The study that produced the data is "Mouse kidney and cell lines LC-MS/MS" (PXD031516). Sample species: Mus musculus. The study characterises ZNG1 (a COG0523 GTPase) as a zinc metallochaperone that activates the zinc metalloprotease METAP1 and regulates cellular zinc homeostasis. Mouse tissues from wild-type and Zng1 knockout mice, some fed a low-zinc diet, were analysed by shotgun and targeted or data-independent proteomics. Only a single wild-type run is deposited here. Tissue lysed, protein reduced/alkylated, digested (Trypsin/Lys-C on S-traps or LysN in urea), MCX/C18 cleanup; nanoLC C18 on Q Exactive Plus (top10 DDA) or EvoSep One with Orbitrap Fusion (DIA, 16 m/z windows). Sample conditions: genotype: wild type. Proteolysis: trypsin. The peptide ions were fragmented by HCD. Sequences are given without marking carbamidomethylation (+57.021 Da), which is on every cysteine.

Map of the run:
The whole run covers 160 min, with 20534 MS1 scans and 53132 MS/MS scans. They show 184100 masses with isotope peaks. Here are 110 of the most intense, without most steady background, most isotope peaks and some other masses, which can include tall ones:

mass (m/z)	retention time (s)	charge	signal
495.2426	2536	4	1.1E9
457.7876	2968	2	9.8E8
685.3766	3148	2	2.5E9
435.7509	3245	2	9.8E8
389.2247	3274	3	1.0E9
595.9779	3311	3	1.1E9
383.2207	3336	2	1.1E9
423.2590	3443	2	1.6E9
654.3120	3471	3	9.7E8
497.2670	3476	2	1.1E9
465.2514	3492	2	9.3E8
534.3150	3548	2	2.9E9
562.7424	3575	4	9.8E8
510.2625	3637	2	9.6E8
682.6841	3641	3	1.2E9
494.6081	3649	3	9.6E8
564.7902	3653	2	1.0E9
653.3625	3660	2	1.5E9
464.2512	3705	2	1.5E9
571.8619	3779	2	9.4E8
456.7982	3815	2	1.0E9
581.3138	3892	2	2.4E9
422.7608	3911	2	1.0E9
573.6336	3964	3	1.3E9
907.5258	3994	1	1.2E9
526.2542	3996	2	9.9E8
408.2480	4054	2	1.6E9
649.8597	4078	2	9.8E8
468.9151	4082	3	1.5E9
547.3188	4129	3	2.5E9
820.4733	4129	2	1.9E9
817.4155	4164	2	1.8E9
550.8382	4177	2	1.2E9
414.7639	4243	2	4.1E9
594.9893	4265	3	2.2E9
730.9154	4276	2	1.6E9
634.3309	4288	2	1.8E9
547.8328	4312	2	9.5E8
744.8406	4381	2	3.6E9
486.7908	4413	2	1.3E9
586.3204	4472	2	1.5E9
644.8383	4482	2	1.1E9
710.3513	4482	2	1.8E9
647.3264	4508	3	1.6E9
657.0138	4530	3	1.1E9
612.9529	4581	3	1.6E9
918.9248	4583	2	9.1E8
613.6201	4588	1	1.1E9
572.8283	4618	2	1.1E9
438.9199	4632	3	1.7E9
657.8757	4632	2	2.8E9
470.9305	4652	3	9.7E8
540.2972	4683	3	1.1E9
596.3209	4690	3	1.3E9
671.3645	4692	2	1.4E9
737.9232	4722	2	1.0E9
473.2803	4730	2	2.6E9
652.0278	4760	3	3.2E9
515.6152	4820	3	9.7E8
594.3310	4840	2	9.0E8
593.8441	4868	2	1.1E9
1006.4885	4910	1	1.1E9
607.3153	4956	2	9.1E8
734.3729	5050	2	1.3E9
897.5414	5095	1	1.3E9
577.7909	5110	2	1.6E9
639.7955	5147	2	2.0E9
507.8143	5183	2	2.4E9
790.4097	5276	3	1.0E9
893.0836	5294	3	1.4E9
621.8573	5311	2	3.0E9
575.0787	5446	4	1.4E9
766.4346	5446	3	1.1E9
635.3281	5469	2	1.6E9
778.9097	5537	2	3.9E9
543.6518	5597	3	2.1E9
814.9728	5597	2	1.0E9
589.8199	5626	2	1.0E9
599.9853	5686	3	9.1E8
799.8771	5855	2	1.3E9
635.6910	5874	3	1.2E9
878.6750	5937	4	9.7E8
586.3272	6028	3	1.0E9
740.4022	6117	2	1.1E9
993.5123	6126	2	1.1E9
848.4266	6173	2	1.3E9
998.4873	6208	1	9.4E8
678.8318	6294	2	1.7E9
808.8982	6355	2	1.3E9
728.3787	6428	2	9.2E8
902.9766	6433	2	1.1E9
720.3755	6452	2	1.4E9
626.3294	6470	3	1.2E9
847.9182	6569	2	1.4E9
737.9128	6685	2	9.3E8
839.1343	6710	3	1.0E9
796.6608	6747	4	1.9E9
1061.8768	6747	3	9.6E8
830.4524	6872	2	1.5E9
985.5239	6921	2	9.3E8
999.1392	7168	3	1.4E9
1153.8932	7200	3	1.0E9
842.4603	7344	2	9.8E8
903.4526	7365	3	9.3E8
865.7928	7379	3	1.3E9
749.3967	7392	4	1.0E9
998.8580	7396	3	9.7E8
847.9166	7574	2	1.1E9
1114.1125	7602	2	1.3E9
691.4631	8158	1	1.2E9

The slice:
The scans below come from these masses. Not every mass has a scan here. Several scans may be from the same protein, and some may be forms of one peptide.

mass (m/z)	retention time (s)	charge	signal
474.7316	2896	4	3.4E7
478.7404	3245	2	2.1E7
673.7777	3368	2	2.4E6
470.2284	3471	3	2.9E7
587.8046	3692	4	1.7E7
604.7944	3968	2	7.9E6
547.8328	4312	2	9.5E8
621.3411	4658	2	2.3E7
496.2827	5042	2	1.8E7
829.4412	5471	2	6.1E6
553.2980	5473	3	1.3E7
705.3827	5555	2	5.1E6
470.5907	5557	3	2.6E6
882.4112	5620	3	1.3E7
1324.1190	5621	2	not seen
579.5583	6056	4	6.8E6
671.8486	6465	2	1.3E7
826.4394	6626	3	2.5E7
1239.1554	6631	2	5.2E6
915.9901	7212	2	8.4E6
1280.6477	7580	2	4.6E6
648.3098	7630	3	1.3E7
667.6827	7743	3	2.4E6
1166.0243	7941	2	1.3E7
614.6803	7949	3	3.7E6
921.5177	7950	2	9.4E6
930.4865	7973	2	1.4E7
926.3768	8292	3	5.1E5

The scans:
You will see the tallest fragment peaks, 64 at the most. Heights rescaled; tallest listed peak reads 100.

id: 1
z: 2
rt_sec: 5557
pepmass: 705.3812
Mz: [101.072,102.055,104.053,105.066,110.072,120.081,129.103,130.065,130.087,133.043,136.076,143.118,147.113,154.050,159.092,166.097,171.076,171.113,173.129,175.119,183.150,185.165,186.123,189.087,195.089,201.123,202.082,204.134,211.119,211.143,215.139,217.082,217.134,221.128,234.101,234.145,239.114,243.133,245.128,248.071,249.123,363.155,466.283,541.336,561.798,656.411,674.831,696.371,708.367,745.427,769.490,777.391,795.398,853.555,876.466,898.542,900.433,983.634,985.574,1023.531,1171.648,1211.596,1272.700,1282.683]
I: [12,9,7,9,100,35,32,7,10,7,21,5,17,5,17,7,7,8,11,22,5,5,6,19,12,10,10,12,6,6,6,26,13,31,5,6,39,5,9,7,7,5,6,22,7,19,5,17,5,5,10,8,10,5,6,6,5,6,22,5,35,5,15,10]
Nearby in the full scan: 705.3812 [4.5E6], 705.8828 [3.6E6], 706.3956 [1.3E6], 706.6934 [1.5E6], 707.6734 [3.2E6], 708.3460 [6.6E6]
Fragment matches: y1 +R = 175.119; y6 = 656.411; y7 +L = 769.490; y8 +E = 898.542; y9 +S = 985.574; y10 +W = 1171.648; y11 +T = 1272.700; b2 +HT = 239.114; y2-NH3 = 245.128; a2 = 211.119; precursor-H2O++ = 696.371; internal-LS-CO = 173.129; internal-LP-CO = 183.150; internal-SE-CO = 189.087; internal-LS = 201.123; internal-LP = 211.143; internal-EL-CO = 215.139; internal-SE = 217.082; internal-EL = 243.133; imm. E = 102.055; imm. H = 110.072; imm. W = 159.092
Peptide call: HTWSELPALLSR (prob. 99%)

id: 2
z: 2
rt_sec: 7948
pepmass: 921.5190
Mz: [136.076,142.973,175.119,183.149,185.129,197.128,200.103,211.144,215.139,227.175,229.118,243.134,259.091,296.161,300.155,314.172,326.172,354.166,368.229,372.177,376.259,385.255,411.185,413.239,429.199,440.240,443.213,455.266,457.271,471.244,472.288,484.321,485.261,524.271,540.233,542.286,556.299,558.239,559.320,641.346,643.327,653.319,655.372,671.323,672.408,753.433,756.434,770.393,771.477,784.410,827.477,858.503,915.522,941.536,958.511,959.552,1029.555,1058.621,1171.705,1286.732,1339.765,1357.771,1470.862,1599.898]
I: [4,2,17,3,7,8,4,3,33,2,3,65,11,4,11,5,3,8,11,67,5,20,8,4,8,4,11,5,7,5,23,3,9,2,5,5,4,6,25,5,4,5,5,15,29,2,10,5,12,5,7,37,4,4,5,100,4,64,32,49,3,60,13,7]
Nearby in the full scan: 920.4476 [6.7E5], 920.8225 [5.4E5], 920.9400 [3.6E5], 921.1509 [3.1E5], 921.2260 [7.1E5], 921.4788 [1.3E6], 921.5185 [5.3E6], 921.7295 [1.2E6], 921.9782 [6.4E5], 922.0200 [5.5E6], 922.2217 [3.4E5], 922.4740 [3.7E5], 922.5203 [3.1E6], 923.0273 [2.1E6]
Fragment matches: y1 +R = 175.119; y3 +PI = 385.255; y4 +S = 472.288; y5 +S = 559.320; y6 +L = 672.408; y7 +V = 771.477; y8 +S = 858.503; y9 +T = 959.552; y10 +V = 1058.621; y11 +L = 1171.705; y12 +D = 1286.732; y13 +A = 1357.771; y14 +I = 1470.862; y15 +E = 1599.898; b2 +LE = 243.134; b3 +E = 372.177; b4 +I = 485.261; b5 +A = 556.299; b6 +D = 671.323; b7 +L = 784.410; y3-NH3 = 368.229; y4-NH3 = 455.266; y6-NH3 = 655.372; y9-H2O = 941.536; y13-H2O = 1339.765; b3-H2O = 354.166; b6-H2O = 653.319; a2 = 215.139; a6 = 643.327; internal-PI-CO = 183.149; internal-IA = 185.129; internal-PI = 211.144; internal-DL = 229.118; internal-EE = 259.091; internal-EIA-H2O = 296.161; internal-IAD = 300.155; internal-EIA = 314.172; internal-IADL = 413.239; internal-EIAD = 429.199; internal-EEIA = 443.213
Peptide call: LEEIADLVTSVLSSPIR (prob. 99%)

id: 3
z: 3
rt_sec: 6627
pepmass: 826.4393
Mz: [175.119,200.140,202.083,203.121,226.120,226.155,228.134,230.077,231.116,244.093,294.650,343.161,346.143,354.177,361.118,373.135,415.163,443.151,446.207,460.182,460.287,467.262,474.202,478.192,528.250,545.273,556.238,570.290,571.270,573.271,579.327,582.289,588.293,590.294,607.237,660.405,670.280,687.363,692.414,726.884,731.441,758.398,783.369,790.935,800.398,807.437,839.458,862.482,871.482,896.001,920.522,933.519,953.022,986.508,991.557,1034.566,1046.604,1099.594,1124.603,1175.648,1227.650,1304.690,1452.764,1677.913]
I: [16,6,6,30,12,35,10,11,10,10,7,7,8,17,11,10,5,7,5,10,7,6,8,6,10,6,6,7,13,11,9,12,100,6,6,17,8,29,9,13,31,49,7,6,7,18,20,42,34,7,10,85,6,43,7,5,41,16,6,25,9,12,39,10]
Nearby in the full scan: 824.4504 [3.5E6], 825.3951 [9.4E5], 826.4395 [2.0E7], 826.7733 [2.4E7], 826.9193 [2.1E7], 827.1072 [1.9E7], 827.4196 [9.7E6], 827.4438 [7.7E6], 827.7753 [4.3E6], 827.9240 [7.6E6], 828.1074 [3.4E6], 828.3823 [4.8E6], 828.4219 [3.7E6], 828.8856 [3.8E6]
Fragment matches: y1 +R = 175.119; y5 = 588.293; y5++ = 294.650; y6 +V = 687.363; y7 +A = 758.398; y8 +I = 871.482; y9 +D = 986.508; y10 +I = 1099.594; y11 +Q = 1227.650; y13 +PQ = 1452.764; y13++ = 726.884; y14++ +K = 790.935; y15 +P = 1677.913; y15++ = 839.458; y16++ +L = 896.001; y17++ +N = 953.022; b2 +VM = 231.116; b3 +D = 346.143; b4 +N = 460.182; b5 +L = 573.271; b7 +NL = 800.398; y5-NH3 = 571.270; b5-NH3 = 556.238; b6-NH3 = 670.280; b7-NH3 = 783.369; a2 = 203.121; a5 = 545.273; internal-NL-CO = 200.140; internal-DN-CO = 202.083; internal-PQ = 226.120; internal-PK = 226.155; internal-NL = 228.134; internal-DN = 230.077; internal-DNL = 343.161; internal-PQQ = 354.177; internal-MDN = 361.118; internal-PQQI = 467.262; internal-MDNL = 474.202; internal-PKPQQ = 579.327; internal-PQQID = 582.289; internal-PKPQQI = 692.414
Peptide call: VMDNLNLPKPQQIDIAVPANMR (prob. 99%)
Likely interfering peptide: FSNEEIAMATVTALR (2+), giving y4 = 460.287; b4 = 478.192; b5 = 607.237; y6 = 660.405; y7 = 731.441; y8 = 862.482; y9 = 933.519; y10 = 1046.604; y11 = 1175.648; y12 = 1304.690

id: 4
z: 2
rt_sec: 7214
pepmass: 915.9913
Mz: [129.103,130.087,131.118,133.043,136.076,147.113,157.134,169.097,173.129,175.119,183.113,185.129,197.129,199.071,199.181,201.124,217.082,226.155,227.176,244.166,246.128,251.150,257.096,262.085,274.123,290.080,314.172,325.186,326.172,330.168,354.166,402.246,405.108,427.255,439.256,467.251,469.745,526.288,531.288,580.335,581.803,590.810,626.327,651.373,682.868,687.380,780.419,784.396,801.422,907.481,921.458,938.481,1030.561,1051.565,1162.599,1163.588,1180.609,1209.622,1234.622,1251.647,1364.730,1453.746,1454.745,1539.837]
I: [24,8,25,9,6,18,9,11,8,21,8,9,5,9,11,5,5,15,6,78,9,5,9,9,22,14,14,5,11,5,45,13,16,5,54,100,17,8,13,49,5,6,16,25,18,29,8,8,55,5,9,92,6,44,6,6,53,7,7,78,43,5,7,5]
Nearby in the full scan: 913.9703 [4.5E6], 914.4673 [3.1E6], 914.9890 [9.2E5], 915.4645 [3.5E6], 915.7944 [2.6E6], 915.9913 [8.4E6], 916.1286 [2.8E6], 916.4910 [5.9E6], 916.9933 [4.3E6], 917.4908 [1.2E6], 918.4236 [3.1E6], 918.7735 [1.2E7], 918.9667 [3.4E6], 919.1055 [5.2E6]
Fragment matches: y1 +R = 175.119; y3 +QV = 402.246; y4 +E = 531.288; y6 +GV = 687.380; y7 +N = 801.422; y8 +H = 938.481; y8++ = 469.745; y9 +I = 1051.565; y9++ = 526.288; y10 +E = 1180.609; y10++ = 590.810; y11 +A = 1251.647; y11++ = 626.327; y12 +L = 1364.730; y12++ = 682.868; b3 +[Gln->pyro-Glu]-QEL = 354.166; b4 +I = 467.251; b5 +L = 580.335; b6 +A = 651.373; b7 +E = 780.419; b9 +IH = 1030.561; y7-NH3 = 784.396; y8-NH3 = 921.458; y10-H2O = 1162.599; y10-NH3 = 1163.588; y10-H2O++ = 581.803; y11-NH3 = 1234.622; a3 = 326.172; a4 = 439.256; precursor-NH3++ = 907.481; internal-LA-CO = 157.134; internal-LA = 185.129; internal-LI-CO = 199.181; internal-LI = 227.176; internal-IH = 251.150; internal-LAE = 314.172; internal-ILAE = 427.255
Peptide call: [Gln->pyro-Glu]-QELILAEIHNGVEQVR (prob. 99%)

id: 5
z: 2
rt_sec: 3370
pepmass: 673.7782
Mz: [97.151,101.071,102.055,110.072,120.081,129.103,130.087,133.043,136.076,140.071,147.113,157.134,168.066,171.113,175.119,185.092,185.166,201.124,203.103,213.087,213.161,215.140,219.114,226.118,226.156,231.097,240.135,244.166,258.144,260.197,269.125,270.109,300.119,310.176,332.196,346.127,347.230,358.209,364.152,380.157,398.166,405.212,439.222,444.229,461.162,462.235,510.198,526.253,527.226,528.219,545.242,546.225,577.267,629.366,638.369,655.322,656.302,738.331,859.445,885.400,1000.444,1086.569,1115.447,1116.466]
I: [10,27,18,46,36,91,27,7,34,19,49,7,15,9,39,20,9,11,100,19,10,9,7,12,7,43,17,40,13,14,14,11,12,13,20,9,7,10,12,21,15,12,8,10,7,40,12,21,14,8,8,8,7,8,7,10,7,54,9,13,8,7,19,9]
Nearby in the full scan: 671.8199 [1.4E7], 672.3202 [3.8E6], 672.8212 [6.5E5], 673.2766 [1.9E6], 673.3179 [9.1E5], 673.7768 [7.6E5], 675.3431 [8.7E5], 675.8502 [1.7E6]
Fragment matches: y1 +K = 147.113; y3 +YE = 439.222; y4 +S = 526.253; y6 +PD = 738.331; y7 +F = 885.400; y8 +D = 1000.444; y9 +D = 1115.447; b2 +TE = 231.097; b3 +D = 346.127; y1-H2O = 129.103; y1-NH3 = 130.087; y2-H2O = 258.144; b2-H2O = 213.087; a2 = 203.103; internal-PDS = 300.119; imm. E = 102.055; imm. F = 120.081; imm. Y = 136.076
Peptide call: TEDDFPDSYEK at M+1 (prob. 99%)

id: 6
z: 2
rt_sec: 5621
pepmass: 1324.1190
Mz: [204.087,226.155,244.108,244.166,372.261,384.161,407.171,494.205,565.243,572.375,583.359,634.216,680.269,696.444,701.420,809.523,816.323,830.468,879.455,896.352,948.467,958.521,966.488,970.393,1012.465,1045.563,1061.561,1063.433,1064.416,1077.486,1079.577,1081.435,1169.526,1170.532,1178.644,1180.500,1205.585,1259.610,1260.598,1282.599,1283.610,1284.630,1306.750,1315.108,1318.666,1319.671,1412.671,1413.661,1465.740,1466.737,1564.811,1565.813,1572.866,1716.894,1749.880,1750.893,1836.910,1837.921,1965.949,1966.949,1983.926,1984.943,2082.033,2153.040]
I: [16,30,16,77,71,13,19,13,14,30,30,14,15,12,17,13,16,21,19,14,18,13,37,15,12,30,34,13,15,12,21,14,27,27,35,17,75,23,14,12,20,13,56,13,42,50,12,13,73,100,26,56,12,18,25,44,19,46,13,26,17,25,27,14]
Fragment matches: y2 +PK = 244.166; y3 +K = 372.261; y5 +SI = 572.375; y6 +E = 701.420; y7 +E = 830.468; y8 +Q = 958.521; y9 +S = 1045.563; y10 +C = 1205.585; y11 +I = 1318.666; y12 +F = 1465.740; y13 +V = 1564.811; y15 +GQ = 1749.880; y16 +S = 1836.910; y17 +E = 1965.949; b3 +YGW = 407.171; b4 +S = 494.205; b5 +A = 565.243; b6 +D = 680.269; b8 +ES = 896.352; b10 +GQ = 1081.435; b11 +V = 1180.500; y2-H2O = 226.155; y11 13C = 1319.671; y12 13C = 1466.737; y13 13C = 1565.813; y15 13C = 1750.893; y16 13C = 1837.921; y17 13C = 1966.949
Peptide call: YGWSADESGQVFICSQEESIKPK at M+2 (prob. 99%)

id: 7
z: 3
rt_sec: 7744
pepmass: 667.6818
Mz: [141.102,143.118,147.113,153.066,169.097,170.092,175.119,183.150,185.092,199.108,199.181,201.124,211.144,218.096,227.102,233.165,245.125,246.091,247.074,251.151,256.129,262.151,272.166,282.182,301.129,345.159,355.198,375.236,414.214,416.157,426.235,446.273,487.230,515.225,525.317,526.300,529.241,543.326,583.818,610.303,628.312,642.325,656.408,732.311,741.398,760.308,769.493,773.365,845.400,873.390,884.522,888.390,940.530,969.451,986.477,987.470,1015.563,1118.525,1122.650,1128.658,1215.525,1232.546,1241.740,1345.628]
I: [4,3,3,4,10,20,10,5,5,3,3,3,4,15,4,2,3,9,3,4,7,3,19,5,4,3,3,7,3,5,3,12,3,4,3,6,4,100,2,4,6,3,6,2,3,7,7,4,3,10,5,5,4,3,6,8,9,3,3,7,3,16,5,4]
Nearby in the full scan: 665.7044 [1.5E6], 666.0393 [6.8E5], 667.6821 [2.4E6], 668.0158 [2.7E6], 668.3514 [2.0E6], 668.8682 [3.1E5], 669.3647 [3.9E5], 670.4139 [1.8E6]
Fragment matches: y1 +R = 175.119; y2 +S = 262.151; y3 +I = 375.236; y4 +A = 446.273; y5 +P = 543.326; y5++ = 272.166; y6 +I = 656.408; y7 +L = 769.493; y8 +D = 884.522; y9 +M = 1015.563; y11 +LI = 1241.740; b2 +NM = 246.091; b3 +V = 345.159; b6 +DYH = 760.308; b7 +L = 873.390; b8 +I = 986.477; b10 +MD = 1232.546; b11 +L = 1345.628; y2-NH3 = 245.125; y5-H2O = 525.317; y5-NH3 = 526.300; b8-NH3 = 969.451; b10-NH3 = 1215.525; a2 = 218.096; a6 = 732.311; a7 = 845.400; internal-PA-CO = 141.102; internal-PA = 169.097; internal-IP-CO = 183.150; internal-IS = 201.124; internal-IP = 211.144; internal-MD = 247.074; internal-HL = 251.151; internal-IPA = 282.182; internal-YH = 301.129; internal-YHL = 414.214; internal-DYH = 416.157; internal-VDYH = 515.225; internal-DYHL = 529.241
Peptide call: NMVDYHLIMDLIPAISR (prob. 99%)

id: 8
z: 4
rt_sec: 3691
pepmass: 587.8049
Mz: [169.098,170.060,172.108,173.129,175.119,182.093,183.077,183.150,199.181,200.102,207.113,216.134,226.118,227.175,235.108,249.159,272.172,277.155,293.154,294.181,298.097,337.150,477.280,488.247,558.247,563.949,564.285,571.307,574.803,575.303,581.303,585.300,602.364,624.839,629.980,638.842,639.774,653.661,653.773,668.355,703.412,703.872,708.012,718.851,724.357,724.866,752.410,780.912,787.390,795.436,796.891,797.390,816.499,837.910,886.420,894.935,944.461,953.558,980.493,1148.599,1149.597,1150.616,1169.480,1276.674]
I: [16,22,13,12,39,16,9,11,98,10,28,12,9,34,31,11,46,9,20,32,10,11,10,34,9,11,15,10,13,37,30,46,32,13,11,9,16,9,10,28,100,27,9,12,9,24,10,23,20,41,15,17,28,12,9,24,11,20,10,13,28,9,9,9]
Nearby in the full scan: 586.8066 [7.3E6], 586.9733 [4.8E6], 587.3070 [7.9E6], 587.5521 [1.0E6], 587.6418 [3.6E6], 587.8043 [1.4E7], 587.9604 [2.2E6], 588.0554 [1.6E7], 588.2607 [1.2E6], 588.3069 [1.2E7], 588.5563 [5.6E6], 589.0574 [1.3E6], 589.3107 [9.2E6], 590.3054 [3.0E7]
Fragment matches: y1 +R = 175.119; y6 = 602.364; y7 +T = 703.412; y8 +I = 816.499; y9 +H = 953.558; y9++ = 477.280; y12 +HAD = 1276.674; y12++ = 638.842; y13++ +C = 718.851; y14++ +H = 787.390; y15++ +T = 837.910; y16++ +N = 894.935; y17++ +V = 944.461; y17+++ = 629.980; y18+++ +A = 653.661; y19+++ +Y = 708.012; b2 +LL = 227.175; y16-NH3++ = 886.420; a2 = 199.181
Peptide call: LLYAVNTHCHADHITGTGVLR (prob. 99%)

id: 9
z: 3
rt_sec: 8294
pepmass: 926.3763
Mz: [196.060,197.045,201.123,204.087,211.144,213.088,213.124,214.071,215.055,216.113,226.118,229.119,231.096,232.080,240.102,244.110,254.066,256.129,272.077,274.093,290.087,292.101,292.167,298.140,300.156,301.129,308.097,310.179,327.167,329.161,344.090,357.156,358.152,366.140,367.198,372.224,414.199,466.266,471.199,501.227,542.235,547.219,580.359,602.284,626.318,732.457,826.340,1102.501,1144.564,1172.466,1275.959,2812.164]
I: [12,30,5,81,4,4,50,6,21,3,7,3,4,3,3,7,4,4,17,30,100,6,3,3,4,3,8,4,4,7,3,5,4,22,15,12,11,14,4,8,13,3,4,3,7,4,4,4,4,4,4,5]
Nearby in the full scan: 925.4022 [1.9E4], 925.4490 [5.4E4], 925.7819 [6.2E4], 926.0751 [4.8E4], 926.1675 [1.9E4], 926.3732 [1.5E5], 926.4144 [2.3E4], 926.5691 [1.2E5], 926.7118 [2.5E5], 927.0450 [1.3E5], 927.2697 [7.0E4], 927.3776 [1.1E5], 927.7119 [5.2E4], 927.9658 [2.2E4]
Fragment matches: nothing assigned
Peptide call: no reliable match

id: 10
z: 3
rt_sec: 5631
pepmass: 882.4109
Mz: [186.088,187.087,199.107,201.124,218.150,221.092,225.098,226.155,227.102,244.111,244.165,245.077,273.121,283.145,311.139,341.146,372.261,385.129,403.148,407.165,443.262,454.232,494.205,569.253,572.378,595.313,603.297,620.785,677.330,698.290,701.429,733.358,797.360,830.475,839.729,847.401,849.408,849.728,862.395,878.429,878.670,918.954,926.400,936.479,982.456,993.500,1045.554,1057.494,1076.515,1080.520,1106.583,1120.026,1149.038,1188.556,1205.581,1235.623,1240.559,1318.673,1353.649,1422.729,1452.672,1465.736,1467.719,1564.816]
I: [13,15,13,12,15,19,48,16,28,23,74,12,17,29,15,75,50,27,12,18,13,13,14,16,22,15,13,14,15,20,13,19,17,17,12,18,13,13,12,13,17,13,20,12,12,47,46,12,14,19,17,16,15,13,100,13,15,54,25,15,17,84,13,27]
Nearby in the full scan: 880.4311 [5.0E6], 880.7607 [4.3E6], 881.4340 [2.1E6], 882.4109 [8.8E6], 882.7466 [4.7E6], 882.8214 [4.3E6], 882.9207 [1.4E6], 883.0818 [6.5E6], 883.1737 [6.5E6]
Fragment matches: y2 +PK = 244.165; y3 +K = 372.261; y5 +SI = 572.378; y6 +E = 701.429; y7 +E = 830.475; y9 +SQ = 1045.554; y10 +C = 1205.581; y10++ = 603.297; y11 +I = 1318.673; y12 +F = 1465.736; y13 +V = 1564.816; y16++ +SGQ = 918.954; y19++ +ADE = 1076.515; y20++ +S = 1120.026; b2 +YG = 221.092; b3 +W = 407.165; b4 +S = 494.205; y2-H2O = 226.155; y10-NH3 = 1188.556; internal-GQ = 186.088; internal-SI = 201.124; internal-DE = 245.077; internal-SGQ = 273.121; internal-SADE = 403.148
Peptide call: YGWSADESGQVFICSQEESIKPK (prob. 99%)

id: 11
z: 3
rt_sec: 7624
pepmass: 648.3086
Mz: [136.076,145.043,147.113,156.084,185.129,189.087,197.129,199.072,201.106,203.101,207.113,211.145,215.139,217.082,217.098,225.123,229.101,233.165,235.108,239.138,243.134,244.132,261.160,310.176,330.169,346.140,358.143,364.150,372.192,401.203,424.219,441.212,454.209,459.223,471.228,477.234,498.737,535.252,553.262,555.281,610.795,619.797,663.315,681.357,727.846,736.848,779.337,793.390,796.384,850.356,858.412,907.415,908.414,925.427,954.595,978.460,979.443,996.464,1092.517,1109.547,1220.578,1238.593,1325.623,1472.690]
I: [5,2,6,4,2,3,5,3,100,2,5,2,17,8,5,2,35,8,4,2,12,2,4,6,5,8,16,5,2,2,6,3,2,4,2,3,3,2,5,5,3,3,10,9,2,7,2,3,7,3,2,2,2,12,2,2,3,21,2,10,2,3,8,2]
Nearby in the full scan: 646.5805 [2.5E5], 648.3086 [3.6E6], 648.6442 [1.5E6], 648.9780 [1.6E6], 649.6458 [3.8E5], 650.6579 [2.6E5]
Fragment matches: nothing assigned
Peptide call: no reliable match

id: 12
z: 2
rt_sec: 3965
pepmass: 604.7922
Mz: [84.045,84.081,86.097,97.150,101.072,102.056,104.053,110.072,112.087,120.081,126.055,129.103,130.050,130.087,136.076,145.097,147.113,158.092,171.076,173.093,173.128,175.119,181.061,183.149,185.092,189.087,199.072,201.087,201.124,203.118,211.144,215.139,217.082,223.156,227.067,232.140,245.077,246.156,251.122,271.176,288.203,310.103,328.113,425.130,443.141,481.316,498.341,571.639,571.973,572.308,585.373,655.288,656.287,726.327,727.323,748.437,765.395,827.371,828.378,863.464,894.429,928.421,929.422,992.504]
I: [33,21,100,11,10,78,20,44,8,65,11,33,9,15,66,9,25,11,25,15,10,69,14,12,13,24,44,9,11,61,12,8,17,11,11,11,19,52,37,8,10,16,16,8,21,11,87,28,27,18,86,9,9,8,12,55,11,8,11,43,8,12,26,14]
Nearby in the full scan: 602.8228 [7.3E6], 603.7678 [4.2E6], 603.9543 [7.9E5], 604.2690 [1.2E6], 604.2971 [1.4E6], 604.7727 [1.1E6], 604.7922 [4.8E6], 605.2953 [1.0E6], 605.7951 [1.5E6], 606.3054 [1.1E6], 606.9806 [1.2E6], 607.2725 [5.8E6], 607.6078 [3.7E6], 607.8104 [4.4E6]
Fragment matches: y1 +R = 175.119; y2 +I = 288.203; y4 +PL = 498.341; y5 +S = 585.373; y6 +Y = 748.437; y7 +D = 863.464; y8 +E = 992.504; b2 +ES = 217.082; y1-NH3 = 158.092; y2-NH3 = 271.176; y4-NH3 = 481.316; b2-H2O = 199.072; b3-H2O = 328.113; b4-H2O = 443.141; a1 = 102.056; a2 = 189.087; internal-PL-CO = 183.149; internal-SP = 185.092; internal-PL = 211.144; internal-ED-H2O = 227.067; internal-ED = 245.077; imm. E-H2O = 84.045; imm. L/I = 86.097; imm. R-NH3 = 112.087; imm. Y = 136.076
Peptide call: ESEDYSPLIR (prob. 99%)
Likely interfering peptide: FMTTAMYDAR (2+), giving y2 = 246.156; y5 = 655.288; y6 = 726.327; y7 = 827.371; y8 = 928.421

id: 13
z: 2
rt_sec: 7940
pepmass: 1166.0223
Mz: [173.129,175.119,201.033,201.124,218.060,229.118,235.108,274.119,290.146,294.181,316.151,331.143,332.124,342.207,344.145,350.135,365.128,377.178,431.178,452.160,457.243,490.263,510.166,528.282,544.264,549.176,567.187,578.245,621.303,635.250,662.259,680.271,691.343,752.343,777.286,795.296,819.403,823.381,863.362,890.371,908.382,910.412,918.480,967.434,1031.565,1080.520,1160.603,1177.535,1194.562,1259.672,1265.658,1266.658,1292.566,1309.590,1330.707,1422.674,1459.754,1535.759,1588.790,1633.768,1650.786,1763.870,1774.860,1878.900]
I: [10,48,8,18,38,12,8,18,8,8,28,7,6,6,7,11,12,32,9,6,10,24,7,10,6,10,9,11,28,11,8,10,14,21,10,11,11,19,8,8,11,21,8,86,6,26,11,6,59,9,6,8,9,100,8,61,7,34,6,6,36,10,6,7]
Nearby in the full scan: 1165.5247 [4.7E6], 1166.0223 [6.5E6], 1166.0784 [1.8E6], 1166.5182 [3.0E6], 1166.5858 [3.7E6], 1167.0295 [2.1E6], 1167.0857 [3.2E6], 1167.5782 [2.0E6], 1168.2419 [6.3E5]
Fragment matches: y1 +R = 175.119; y2 +D = 290.146; y3 +S = 377.178; y4 +L = 490.263; y5 +M = 621.303; y6 +M = 752.343; y7 +A = 823.381; y8 +S = 910.412; y9 +G = 967.434; y10 +L = 1080.520; y11 +N = 1194.562; y12 +D = 1309.590; y13 +I = 1422.674; y14 +L = 1535.759; y15 +D = 1650.786; y16 +L = 1763.870; y17 +D = 1878.900; b2 +GC = 218.060; b3 +F = 365.128; b4 +S = 452.160; b5 +D = 567.187; b6 +L = 680.271; b7 +D = 795.296; b8 +L = 908.382; y11-NH3 = 1177.535; y12-NH3 = 1292.566; y15-NH3 = 1633.768; b5-H2O = 549.176; b6-H2O = 662.259; b7-H2O = 777.286; b8-H2O = 890.371; internal-LS-CO = 173.129; internal-LS = 201.124; internal-DL = 229.118; internal-FS = 235.108; internal-SDL = 316.151; internal-FSD-H2O = 332.124; internal-DLD = 344.145; internal-FSD = 350.135; internal-SDLD = 431.178; internal-CFSD = 510.166
Peptide call: GCFSDLDLIDNLGSAMMLSDR at M+1 (prob. 90%)

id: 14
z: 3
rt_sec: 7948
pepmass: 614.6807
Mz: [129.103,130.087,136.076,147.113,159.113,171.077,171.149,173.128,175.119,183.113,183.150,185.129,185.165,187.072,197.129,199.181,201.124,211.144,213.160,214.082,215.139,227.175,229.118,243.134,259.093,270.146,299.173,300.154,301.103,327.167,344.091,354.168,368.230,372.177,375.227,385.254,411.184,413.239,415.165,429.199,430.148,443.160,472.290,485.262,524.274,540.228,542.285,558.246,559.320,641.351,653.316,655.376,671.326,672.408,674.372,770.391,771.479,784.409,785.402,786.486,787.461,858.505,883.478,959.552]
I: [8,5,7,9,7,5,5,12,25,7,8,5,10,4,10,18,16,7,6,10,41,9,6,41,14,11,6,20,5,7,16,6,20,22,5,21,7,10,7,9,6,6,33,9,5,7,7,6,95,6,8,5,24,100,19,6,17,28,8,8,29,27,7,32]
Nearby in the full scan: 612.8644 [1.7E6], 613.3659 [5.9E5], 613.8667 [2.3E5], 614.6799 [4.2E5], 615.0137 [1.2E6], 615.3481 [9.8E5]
The same neutral mass as scan 2, at another charge and at about the same time. The peaks in common include scan 2's y1, y3, y4, y5, y6, y7, y8 and y9.
Fragment matches: y1 +R = 175.119; y3 +PI = 385.254; y4 +S = 472.290; y5 +S = 559.320; y6 +L = 672.408; y7 +V = 771.479; y8 +S = 858.505; y9 +T = 959.552; b2 +LE = 243.134; b3 +E = 372.177; b4 +I = 485.262; b6 +AD = 671.326; b7 +L = 784.409; b8 +V = 883.478; y3-NH3 = 368.230; y6-NH3 = 655.376; b3-H2O = 354.168; b6-H2O = 653.316; a2 = 215.139; internal-VT-CO = 173.128; internal-VT-H2O = 183.113; internal-PI-CO = 183.150; internal-IA = 185.129; internal-LV-CO = 185.165; internal-AD = 187.072; internal-VT = 201.124; internal-PI = 211.144; internal-LV = 213.160; internal-DL = 229.118; internal-EE = 259.093; internal-IAD = 300.154; internal-IADL = 413.239; internal-EIAD = 429.199
Peptide call: LEEIADLVTSVLSSPIR (prob. 99%)

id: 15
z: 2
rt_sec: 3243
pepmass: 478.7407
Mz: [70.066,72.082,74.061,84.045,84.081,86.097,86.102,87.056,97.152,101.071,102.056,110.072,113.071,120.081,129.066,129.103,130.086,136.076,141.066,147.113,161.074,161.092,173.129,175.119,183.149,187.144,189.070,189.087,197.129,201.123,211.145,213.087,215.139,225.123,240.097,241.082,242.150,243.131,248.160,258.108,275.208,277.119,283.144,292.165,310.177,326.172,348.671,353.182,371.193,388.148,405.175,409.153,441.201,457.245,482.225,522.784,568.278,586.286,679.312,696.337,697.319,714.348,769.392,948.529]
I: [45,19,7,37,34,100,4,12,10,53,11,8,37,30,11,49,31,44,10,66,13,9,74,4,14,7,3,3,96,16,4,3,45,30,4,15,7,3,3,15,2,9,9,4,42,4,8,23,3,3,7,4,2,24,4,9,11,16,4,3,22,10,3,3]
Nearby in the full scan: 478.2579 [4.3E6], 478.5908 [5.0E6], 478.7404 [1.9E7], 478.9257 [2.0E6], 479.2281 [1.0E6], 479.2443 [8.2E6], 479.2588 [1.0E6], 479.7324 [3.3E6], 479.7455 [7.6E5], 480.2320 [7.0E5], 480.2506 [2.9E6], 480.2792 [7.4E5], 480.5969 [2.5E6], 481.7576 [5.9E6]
Fragment matches: y1 +K = 147.113; y2 +Y = 310.177; y3 +F = 457.245; y4 +E = 586.286; y5 +Q = 714.348; b2 +EL = 243.131; b3 +Q = 371.193; y1-H2O = 129.103; y1-NH3 = 130.086; y2-H2O = 292.165; y4-H2O = 568.278; y5-H2O = 696.337; y5-NH3 = 697.319; y5-H2O++ = 348.671; b2-H2O = 225.123; b3-H2O = 353.182; b4-H2O = 482.225; a1 = 102.056; a2 = 215.139; internal-QE-H2O = 240.097; internal-LQ = 242.150; internal-QE = 258.108; internal-EF = 277.119; internal-QEF = 405.175; imm. E-H2O = 84.045; imm. K-NH3 = 84.081; imm. L/I = 86.097; imm. Q = 101.071; imm. F = 120.081; imm. Y = 136.076
Peptide call: ELQEFYK (prob. 99%)

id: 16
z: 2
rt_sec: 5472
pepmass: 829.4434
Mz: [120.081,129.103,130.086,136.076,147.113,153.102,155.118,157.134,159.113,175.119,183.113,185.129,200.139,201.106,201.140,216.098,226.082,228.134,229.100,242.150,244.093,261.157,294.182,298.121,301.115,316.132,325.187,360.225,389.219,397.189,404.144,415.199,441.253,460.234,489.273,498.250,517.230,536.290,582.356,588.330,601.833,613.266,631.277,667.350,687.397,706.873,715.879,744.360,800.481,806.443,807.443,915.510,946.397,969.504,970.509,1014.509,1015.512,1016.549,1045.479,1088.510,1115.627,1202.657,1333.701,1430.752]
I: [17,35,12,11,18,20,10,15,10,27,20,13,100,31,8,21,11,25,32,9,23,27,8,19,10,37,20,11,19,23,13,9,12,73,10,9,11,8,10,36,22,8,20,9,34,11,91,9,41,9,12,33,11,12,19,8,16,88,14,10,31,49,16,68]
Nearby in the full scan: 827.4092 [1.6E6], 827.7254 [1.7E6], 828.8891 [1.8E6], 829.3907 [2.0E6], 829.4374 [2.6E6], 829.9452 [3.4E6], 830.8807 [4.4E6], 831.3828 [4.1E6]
Fragment matches: y1 +R = 175.119; y4 +PGM = 460.234; y5 +K = 588.330; y6 +V = 687.397; y7 +I = 800.481; y8 +D = 915.510; y9 +T = 1016.549; y10 +V = 1115.627; y11 +S = 1202.657; y11++ = 601.833; y12 +M = 1333.701; y12++ = 667.350; y13 +P = 1430.752; y13++ = 715.879; b2 +NL = 228.134; b3 +P = 325.187; y13-H2O++ = 706.873; a2 = 200.139; internal-PM-CO = 201.106; internal-PM = 229.100; internal-PMS-H2O = 298.121; internal-PMS = 316.132; internal-PMSV = 415.199; internal-PMSVTD = 631.277
Peptide call: NLPMSVTDIVKPGMR (prob. 99%)

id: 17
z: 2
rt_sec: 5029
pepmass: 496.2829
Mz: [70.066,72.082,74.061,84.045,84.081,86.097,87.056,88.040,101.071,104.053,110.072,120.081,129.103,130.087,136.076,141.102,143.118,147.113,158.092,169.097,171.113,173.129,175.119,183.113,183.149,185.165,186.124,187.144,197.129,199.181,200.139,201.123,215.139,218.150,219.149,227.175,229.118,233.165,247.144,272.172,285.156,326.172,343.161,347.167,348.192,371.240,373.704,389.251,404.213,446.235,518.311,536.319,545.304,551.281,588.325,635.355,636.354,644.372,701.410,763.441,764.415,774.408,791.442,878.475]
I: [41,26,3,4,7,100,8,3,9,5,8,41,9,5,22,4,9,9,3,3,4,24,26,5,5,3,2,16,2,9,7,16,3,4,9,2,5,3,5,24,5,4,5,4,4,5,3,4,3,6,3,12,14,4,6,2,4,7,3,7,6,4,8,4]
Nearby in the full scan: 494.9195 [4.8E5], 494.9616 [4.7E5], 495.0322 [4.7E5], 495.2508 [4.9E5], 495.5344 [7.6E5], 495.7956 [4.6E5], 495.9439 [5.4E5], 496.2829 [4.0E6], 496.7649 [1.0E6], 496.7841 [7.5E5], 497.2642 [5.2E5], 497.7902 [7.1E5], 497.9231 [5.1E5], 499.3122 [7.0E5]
Fragment matches: y1 +R = 175.119; y3 +GD = 347.167; y4 +V = 446.235; y5 +V = 545.304; y6 +V = 644.372; y7 +F = 791.442; b2 +SL = 201.123; b3 +F = 348.192; y1-NH3 = 158.092; y7-NH3 = 774.408; b2-H2O = 183.113; a2 = 173.129; internal-FV-CO = 219.149; internal-FV = 247.144; imm. V = 72.082; imm. L/I = 86.097; imm. D = 88.040; imm. F = 120.081
Peptide call: SLFVVVGDR (prob. 90%)

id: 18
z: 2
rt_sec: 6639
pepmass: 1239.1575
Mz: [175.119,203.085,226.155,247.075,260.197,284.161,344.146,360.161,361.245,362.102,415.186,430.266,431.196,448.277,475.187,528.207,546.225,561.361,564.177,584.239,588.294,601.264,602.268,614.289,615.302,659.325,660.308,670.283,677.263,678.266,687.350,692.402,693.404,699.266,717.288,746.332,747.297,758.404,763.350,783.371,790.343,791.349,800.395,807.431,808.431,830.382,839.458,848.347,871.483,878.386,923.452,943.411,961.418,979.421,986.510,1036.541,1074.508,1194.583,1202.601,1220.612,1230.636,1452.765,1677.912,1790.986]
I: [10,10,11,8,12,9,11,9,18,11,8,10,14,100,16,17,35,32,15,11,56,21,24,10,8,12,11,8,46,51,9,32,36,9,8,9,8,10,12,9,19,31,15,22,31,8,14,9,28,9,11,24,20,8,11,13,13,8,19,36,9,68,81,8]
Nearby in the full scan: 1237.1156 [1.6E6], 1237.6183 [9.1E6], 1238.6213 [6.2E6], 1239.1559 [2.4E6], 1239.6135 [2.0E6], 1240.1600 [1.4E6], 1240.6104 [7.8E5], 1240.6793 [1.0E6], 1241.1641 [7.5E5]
Same neutral mass as scan 3, at another charge and at about the same time. The peaks in common include scan 3's y1, y5, y7, y8, y9, y13, y15 and y15++.
Fragment matches: y1 +R = 175.119; y5 = 588.294; y7 +AV = 758.404; y8 +I = 871.483; y9 +D = 986.510; y13 = 1452.765; y15 +PK = 1677.912; y15++ = 839.458; y16 +L = 1790.986; b7 = 800.395; b6-NH3 = 670.283; b7-NH3 = 783.371; precursor-NH3++ = 1230.636
Peptide call: VMDNLNLPKPQQIDIAVPANMR (prob. 90%)

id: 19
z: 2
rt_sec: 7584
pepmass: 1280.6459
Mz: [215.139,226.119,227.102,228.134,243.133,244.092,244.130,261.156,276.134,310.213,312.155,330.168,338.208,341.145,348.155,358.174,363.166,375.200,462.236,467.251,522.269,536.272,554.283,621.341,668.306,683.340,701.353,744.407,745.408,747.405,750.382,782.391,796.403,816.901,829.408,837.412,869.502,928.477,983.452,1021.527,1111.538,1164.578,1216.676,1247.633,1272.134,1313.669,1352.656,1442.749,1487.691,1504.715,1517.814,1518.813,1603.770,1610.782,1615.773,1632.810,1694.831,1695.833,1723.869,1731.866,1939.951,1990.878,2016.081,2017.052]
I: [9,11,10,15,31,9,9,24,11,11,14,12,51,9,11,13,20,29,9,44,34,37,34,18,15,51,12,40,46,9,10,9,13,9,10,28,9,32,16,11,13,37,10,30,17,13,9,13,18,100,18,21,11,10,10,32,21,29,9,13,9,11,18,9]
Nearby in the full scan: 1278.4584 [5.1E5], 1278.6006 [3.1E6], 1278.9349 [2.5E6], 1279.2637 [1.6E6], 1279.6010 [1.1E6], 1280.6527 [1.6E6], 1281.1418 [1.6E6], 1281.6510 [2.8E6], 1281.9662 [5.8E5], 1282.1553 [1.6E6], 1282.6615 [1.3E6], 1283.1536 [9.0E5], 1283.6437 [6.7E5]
Fragment matches: y2 +NK = 261.156; y3 +N = 375.200; y4 +F = 522.269; y5 +V = 621.341; y6 +E = 750.382; y7 +S = 837.412; y9 +AI = 1021.527; y11 +PE = 1247.633; y13 +PC = 1504.715; y14 +K = 1632.810; y14++ = 816.901; y15 +V = 1731.866; b3 +[Gln->pyro-Glu]-QLL = 338.208; b4 +E = 467.251; b5 +S = 554.283; b6 +F = 701.353; b7 +Q = 829.408; b8 +V = 928.477; b11 +KPC = 1313.669; b14 +PEA = 1610.782; b15 +I = 1723.869; b17 +SE = 1939.951; y2-NH3 = 244.130; y3-NH3 = 358.174; y13-NH3 = 1487.691; y14-NH3 = 1615.773; b5-H2O = 536.272; b6-H2O = 683.340; a3 = 310.213; precursor-NH3++ = 1272.134; internal-LE-CO = 215.139; internal-PE = 227.102; internal-QV = 228.134; internal-LE = 243.133; internal-FQ = 276.134; internal-LES-H2O = 312.155; internal-LES = 330.168; internal-SFQ = 363.166; internal-SFQV = 462.236; internal-PCPEAI = 668.306
Peptide call: [Gln->pyro-Glu]-QLLESFQVKPCPEAISEVFNNK (prob. 99%)

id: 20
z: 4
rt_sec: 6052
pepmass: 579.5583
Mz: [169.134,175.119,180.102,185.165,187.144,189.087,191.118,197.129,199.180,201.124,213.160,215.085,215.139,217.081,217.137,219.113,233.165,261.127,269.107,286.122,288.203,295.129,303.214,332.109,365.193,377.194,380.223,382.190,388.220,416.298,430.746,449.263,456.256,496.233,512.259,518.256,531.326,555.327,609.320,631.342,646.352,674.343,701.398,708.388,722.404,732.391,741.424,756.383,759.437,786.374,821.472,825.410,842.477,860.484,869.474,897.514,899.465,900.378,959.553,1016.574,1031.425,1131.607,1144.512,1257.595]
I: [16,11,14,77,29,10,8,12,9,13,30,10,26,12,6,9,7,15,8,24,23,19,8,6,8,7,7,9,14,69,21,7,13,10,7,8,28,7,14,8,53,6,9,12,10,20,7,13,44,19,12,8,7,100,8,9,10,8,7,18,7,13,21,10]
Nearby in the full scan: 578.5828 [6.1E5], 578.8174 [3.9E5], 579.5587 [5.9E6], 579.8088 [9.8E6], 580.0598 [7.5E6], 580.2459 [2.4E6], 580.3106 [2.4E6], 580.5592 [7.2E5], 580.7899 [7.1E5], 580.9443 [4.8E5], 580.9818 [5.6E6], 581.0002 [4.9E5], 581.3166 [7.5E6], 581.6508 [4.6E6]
Fragment matches: y2 +RK = 303.214; y3 +I = 416.298; y4 +D = 531.326; y5 +D = 646.352; y6 +L = 759.437; y6++ = 380.223; y7 +T = 860.484; y7++ = 430.746; y8 +V = 959.553; y9 +G = 1016.574; y10 +D = 1131.607; y12++ +SE = 674.343; b2 +VL = 213.160; b7 = 708.388; b8 +L = 821.472; y6-H2O = 741.424; y7-H2O = 842.477; a2 = 185.165; internal-TL-CO = 187.144; internal-SE-CO = 189.087; internal-TL-H2O = 197.129; internal-VT = 201.124; internal-TL = 215.139; internal-SE = 217.081; internal-MH = 269.107; internal-SED = 332.109; internal-HGGL = 365.193; internal-IMH = 382.190
Peptide call: VLIMHGGLFSEDGVTLDDIRK (prob. 99%)

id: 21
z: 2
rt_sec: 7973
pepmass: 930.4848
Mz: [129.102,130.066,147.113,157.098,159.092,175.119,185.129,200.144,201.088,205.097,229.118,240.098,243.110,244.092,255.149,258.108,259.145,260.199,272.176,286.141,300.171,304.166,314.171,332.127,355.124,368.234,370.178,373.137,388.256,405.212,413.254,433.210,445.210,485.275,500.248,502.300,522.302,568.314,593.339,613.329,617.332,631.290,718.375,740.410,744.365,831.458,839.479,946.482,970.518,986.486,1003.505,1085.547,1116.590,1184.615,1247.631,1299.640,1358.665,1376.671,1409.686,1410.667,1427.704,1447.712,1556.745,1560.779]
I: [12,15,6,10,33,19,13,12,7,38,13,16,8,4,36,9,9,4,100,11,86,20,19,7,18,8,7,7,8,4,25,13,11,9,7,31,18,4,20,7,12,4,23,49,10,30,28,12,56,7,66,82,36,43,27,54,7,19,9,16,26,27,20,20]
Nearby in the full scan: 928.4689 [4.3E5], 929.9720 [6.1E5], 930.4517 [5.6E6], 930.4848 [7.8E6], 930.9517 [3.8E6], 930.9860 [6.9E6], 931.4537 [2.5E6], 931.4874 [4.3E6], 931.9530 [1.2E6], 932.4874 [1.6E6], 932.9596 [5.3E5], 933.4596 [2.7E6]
Fragment matches: y1 +K = 147.113; y2 +L = 260.199; y3 +Q = 388.256; y4 +N = 502.300; y5 +D = 617.332; y6 +T = 718.375; y7 +L = 831.458; y8 +D = 946.482; y9 +G = 1003.505; y10 +L = 1116.590; y11 +M = 1247.631; y12 +E = 1376.671; y13 +A = 1447.712; y14 +L = 1560.779; b2 +WL = 300.171; b3 +L = 413.254; b5 +AE = 613.329; b12 = 1358.665; y1-H2O = 129.102; y4-NH3 = 485.275; y9-NH3 = 986.486; a2 = 272.176; internal-LA = 185.129; internal-AE = 201.088; internal-DL = 229.118; internal-NQ = 243.110; internal-LGD = 286.141; internal-LAE = 314.171; internal-AEM = 332.127; internal-LAEM = 445.210; imm. W = 159.092
Peptide call: WLLAEMLGDLTDNQLK (prob. 99%)
Likely interfering peptide: FGVEQDVDMVFASFIR (2+), giving y1 = 175.119; b2 = 205.097; b3 = 304.166; b4 = 433.210; y4 = 522.302; y5 = 593.339; y6 = 740.410; y7 = 839.479; y8 = 970.518; y9 = 1085.547; y10 = 1184.615; y11 = 1299.640; y12 = 1427.704; y13 = 1556.745

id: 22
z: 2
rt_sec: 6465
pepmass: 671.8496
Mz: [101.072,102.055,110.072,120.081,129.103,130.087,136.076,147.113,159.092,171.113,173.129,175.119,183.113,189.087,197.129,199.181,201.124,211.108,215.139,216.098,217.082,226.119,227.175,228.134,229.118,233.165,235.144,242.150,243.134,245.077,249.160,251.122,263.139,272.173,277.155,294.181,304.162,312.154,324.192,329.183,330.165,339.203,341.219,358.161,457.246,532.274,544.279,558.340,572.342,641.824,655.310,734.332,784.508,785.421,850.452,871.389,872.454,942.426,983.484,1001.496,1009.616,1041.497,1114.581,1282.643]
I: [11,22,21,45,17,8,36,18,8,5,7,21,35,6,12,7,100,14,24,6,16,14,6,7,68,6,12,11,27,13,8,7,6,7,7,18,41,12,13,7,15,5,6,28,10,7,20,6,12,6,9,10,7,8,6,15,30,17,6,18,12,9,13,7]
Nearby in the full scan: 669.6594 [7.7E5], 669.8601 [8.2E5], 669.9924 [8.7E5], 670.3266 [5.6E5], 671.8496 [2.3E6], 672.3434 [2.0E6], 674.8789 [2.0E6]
Fragment matches: y1 +K = 147.113; y2 +F = 294.181; y3 +Y = 457.246; y4 +S = 544.279; y6 +IQ = 785.421; y7 +S = 872.454; y8 +E = 1001.496; y9 +L = 1114.581; b2 +EV = 229.118; y1-H2O = 129.103; y1-NH3 = 130.087; y2-NH3 = 277.155; y5-NH3 = 655.310; y8-H2O = 983.484; b2-H2O = 211.108; b3-H2O = 324.192; a1 = 102.055; a2 = 201.124; internal-ES-CO = 189.087; internal-LE-CO = 215.139; internal-QS = 216.098; internal-ES = 217.082; internal-IQ = 242.150; internal-LE = 243.134; internal-LES-H2O = 312.154; internal-SIQ = 329.183; internal-LES = 330.165; imm. Q = 101.072; imm. F = 120.081; imm. Y = 136.076
Peptide call: EVLESIQSYFK (prob. 99%)

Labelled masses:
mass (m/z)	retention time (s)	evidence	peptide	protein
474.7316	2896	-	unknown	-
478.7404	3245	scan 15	ELQEFYK	Cd9
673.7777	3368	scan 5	TEDDFPDSYEK at M+1	Ppp4r3b
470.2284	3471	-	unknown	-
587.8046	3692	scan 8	LLYAVNTHCHADHITGTGVLR	Ethe1
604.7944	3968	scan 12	ESEDYSPLIR	Ube3a
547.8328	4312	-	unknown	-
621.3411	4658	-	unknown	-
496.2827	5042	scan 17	SLFVVVGDR	Nat10
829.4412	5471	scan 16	NLPMSVTDIVKPGMR	Dnajb4
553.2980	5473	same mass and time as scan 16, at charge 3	NLPMSVTDIVKPGMR	Dnajb4
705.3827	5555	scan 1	HTWSELPALLSR	Entpd3
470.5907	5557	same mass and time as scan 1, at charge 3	HTWSELPALLSR	Entpd3
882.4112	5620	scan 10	YGWSADESGQVFICSQEESIKPK	Eif3k
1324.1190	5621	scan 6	YGWSADESGQVFICSQEESIKPK at M+2	Eif3k
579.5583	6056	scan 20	VLIMHGGLFSEDGVTLDDIRK	Ppp5c
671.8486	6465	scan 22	EVLESIQSYFK	Entpd3
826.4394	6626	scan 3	VMDNLNLPKPQQIDIAVPANMR	Ethe1
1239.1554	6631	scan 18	VMDNLNLPKPQQIDIAVPANMR	Ethe1
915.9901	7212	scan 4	[Gln->pyro-Glu]-QELILAEIHNGVEQVR	Aimp1
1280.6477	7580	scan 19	[Gln->pyro-Glu]-QLLESFQVKPCPEAISEVFNNK	Cd9
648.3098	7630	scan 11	unknown	-
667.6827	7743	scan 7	NMVDYHLIMDLIPAISR	Nat10
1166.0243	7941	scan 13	GCFSDLDLIDNLGSAMMLSDR at M+1	Nup85
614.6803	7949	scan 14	LEEIADLVTSVLSSPIR	Ppp4r3b
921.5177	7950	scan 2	LEEIADLVTSVLSSPIR	Ppp4r3b
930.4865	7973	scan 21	WLLAEMLGDLTDNQLK	Eif3k
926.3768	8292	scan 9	unknown	-

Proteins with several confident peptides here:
- Scans 1 and 22: 2 peptides of Ectonucleoside triphosphate diphosphohydrolase 3 (Entpd3, Q8BFW6). These scans cover residues 155-165 and 401-412 of its 529 residues.
- Scans 2, 5 and 14: 2 peptides of Serine/threonine-protein phosphatase 4 regulatory subunit 3B (Ppp4r3b, Q922R5). These scans cover residues 142-158 and 705-715 of its 820 residues.
- Scans 3, 8 and 18: 2 peptides of Persulfide dioxygenase ETHE1, mitochondrial (Ethe1, Q9DCM0). These scans cover residues 72-92 and 225-246 of its 254 residues.
- Scans 6, 10 and 21: 2 peptides of Eukaryotic translation initiation factor 3 subunit K (Eif3k, Q9DBZ5). These scans cover residues 156-171 and 177-199 of its 218 residues.
- Scans 7 and 17: 2 peptides of RNA cytidine acetyltransferase (Nat10, Q8K224). These scans cover residues 24-32 and 831-847 of its 1024 residues.
- Scans 15 and 19: 2 peptides of CD9 antigen (Cd9, P40240). These scans cover residues 118-124 and 169-190 of its 226 residues.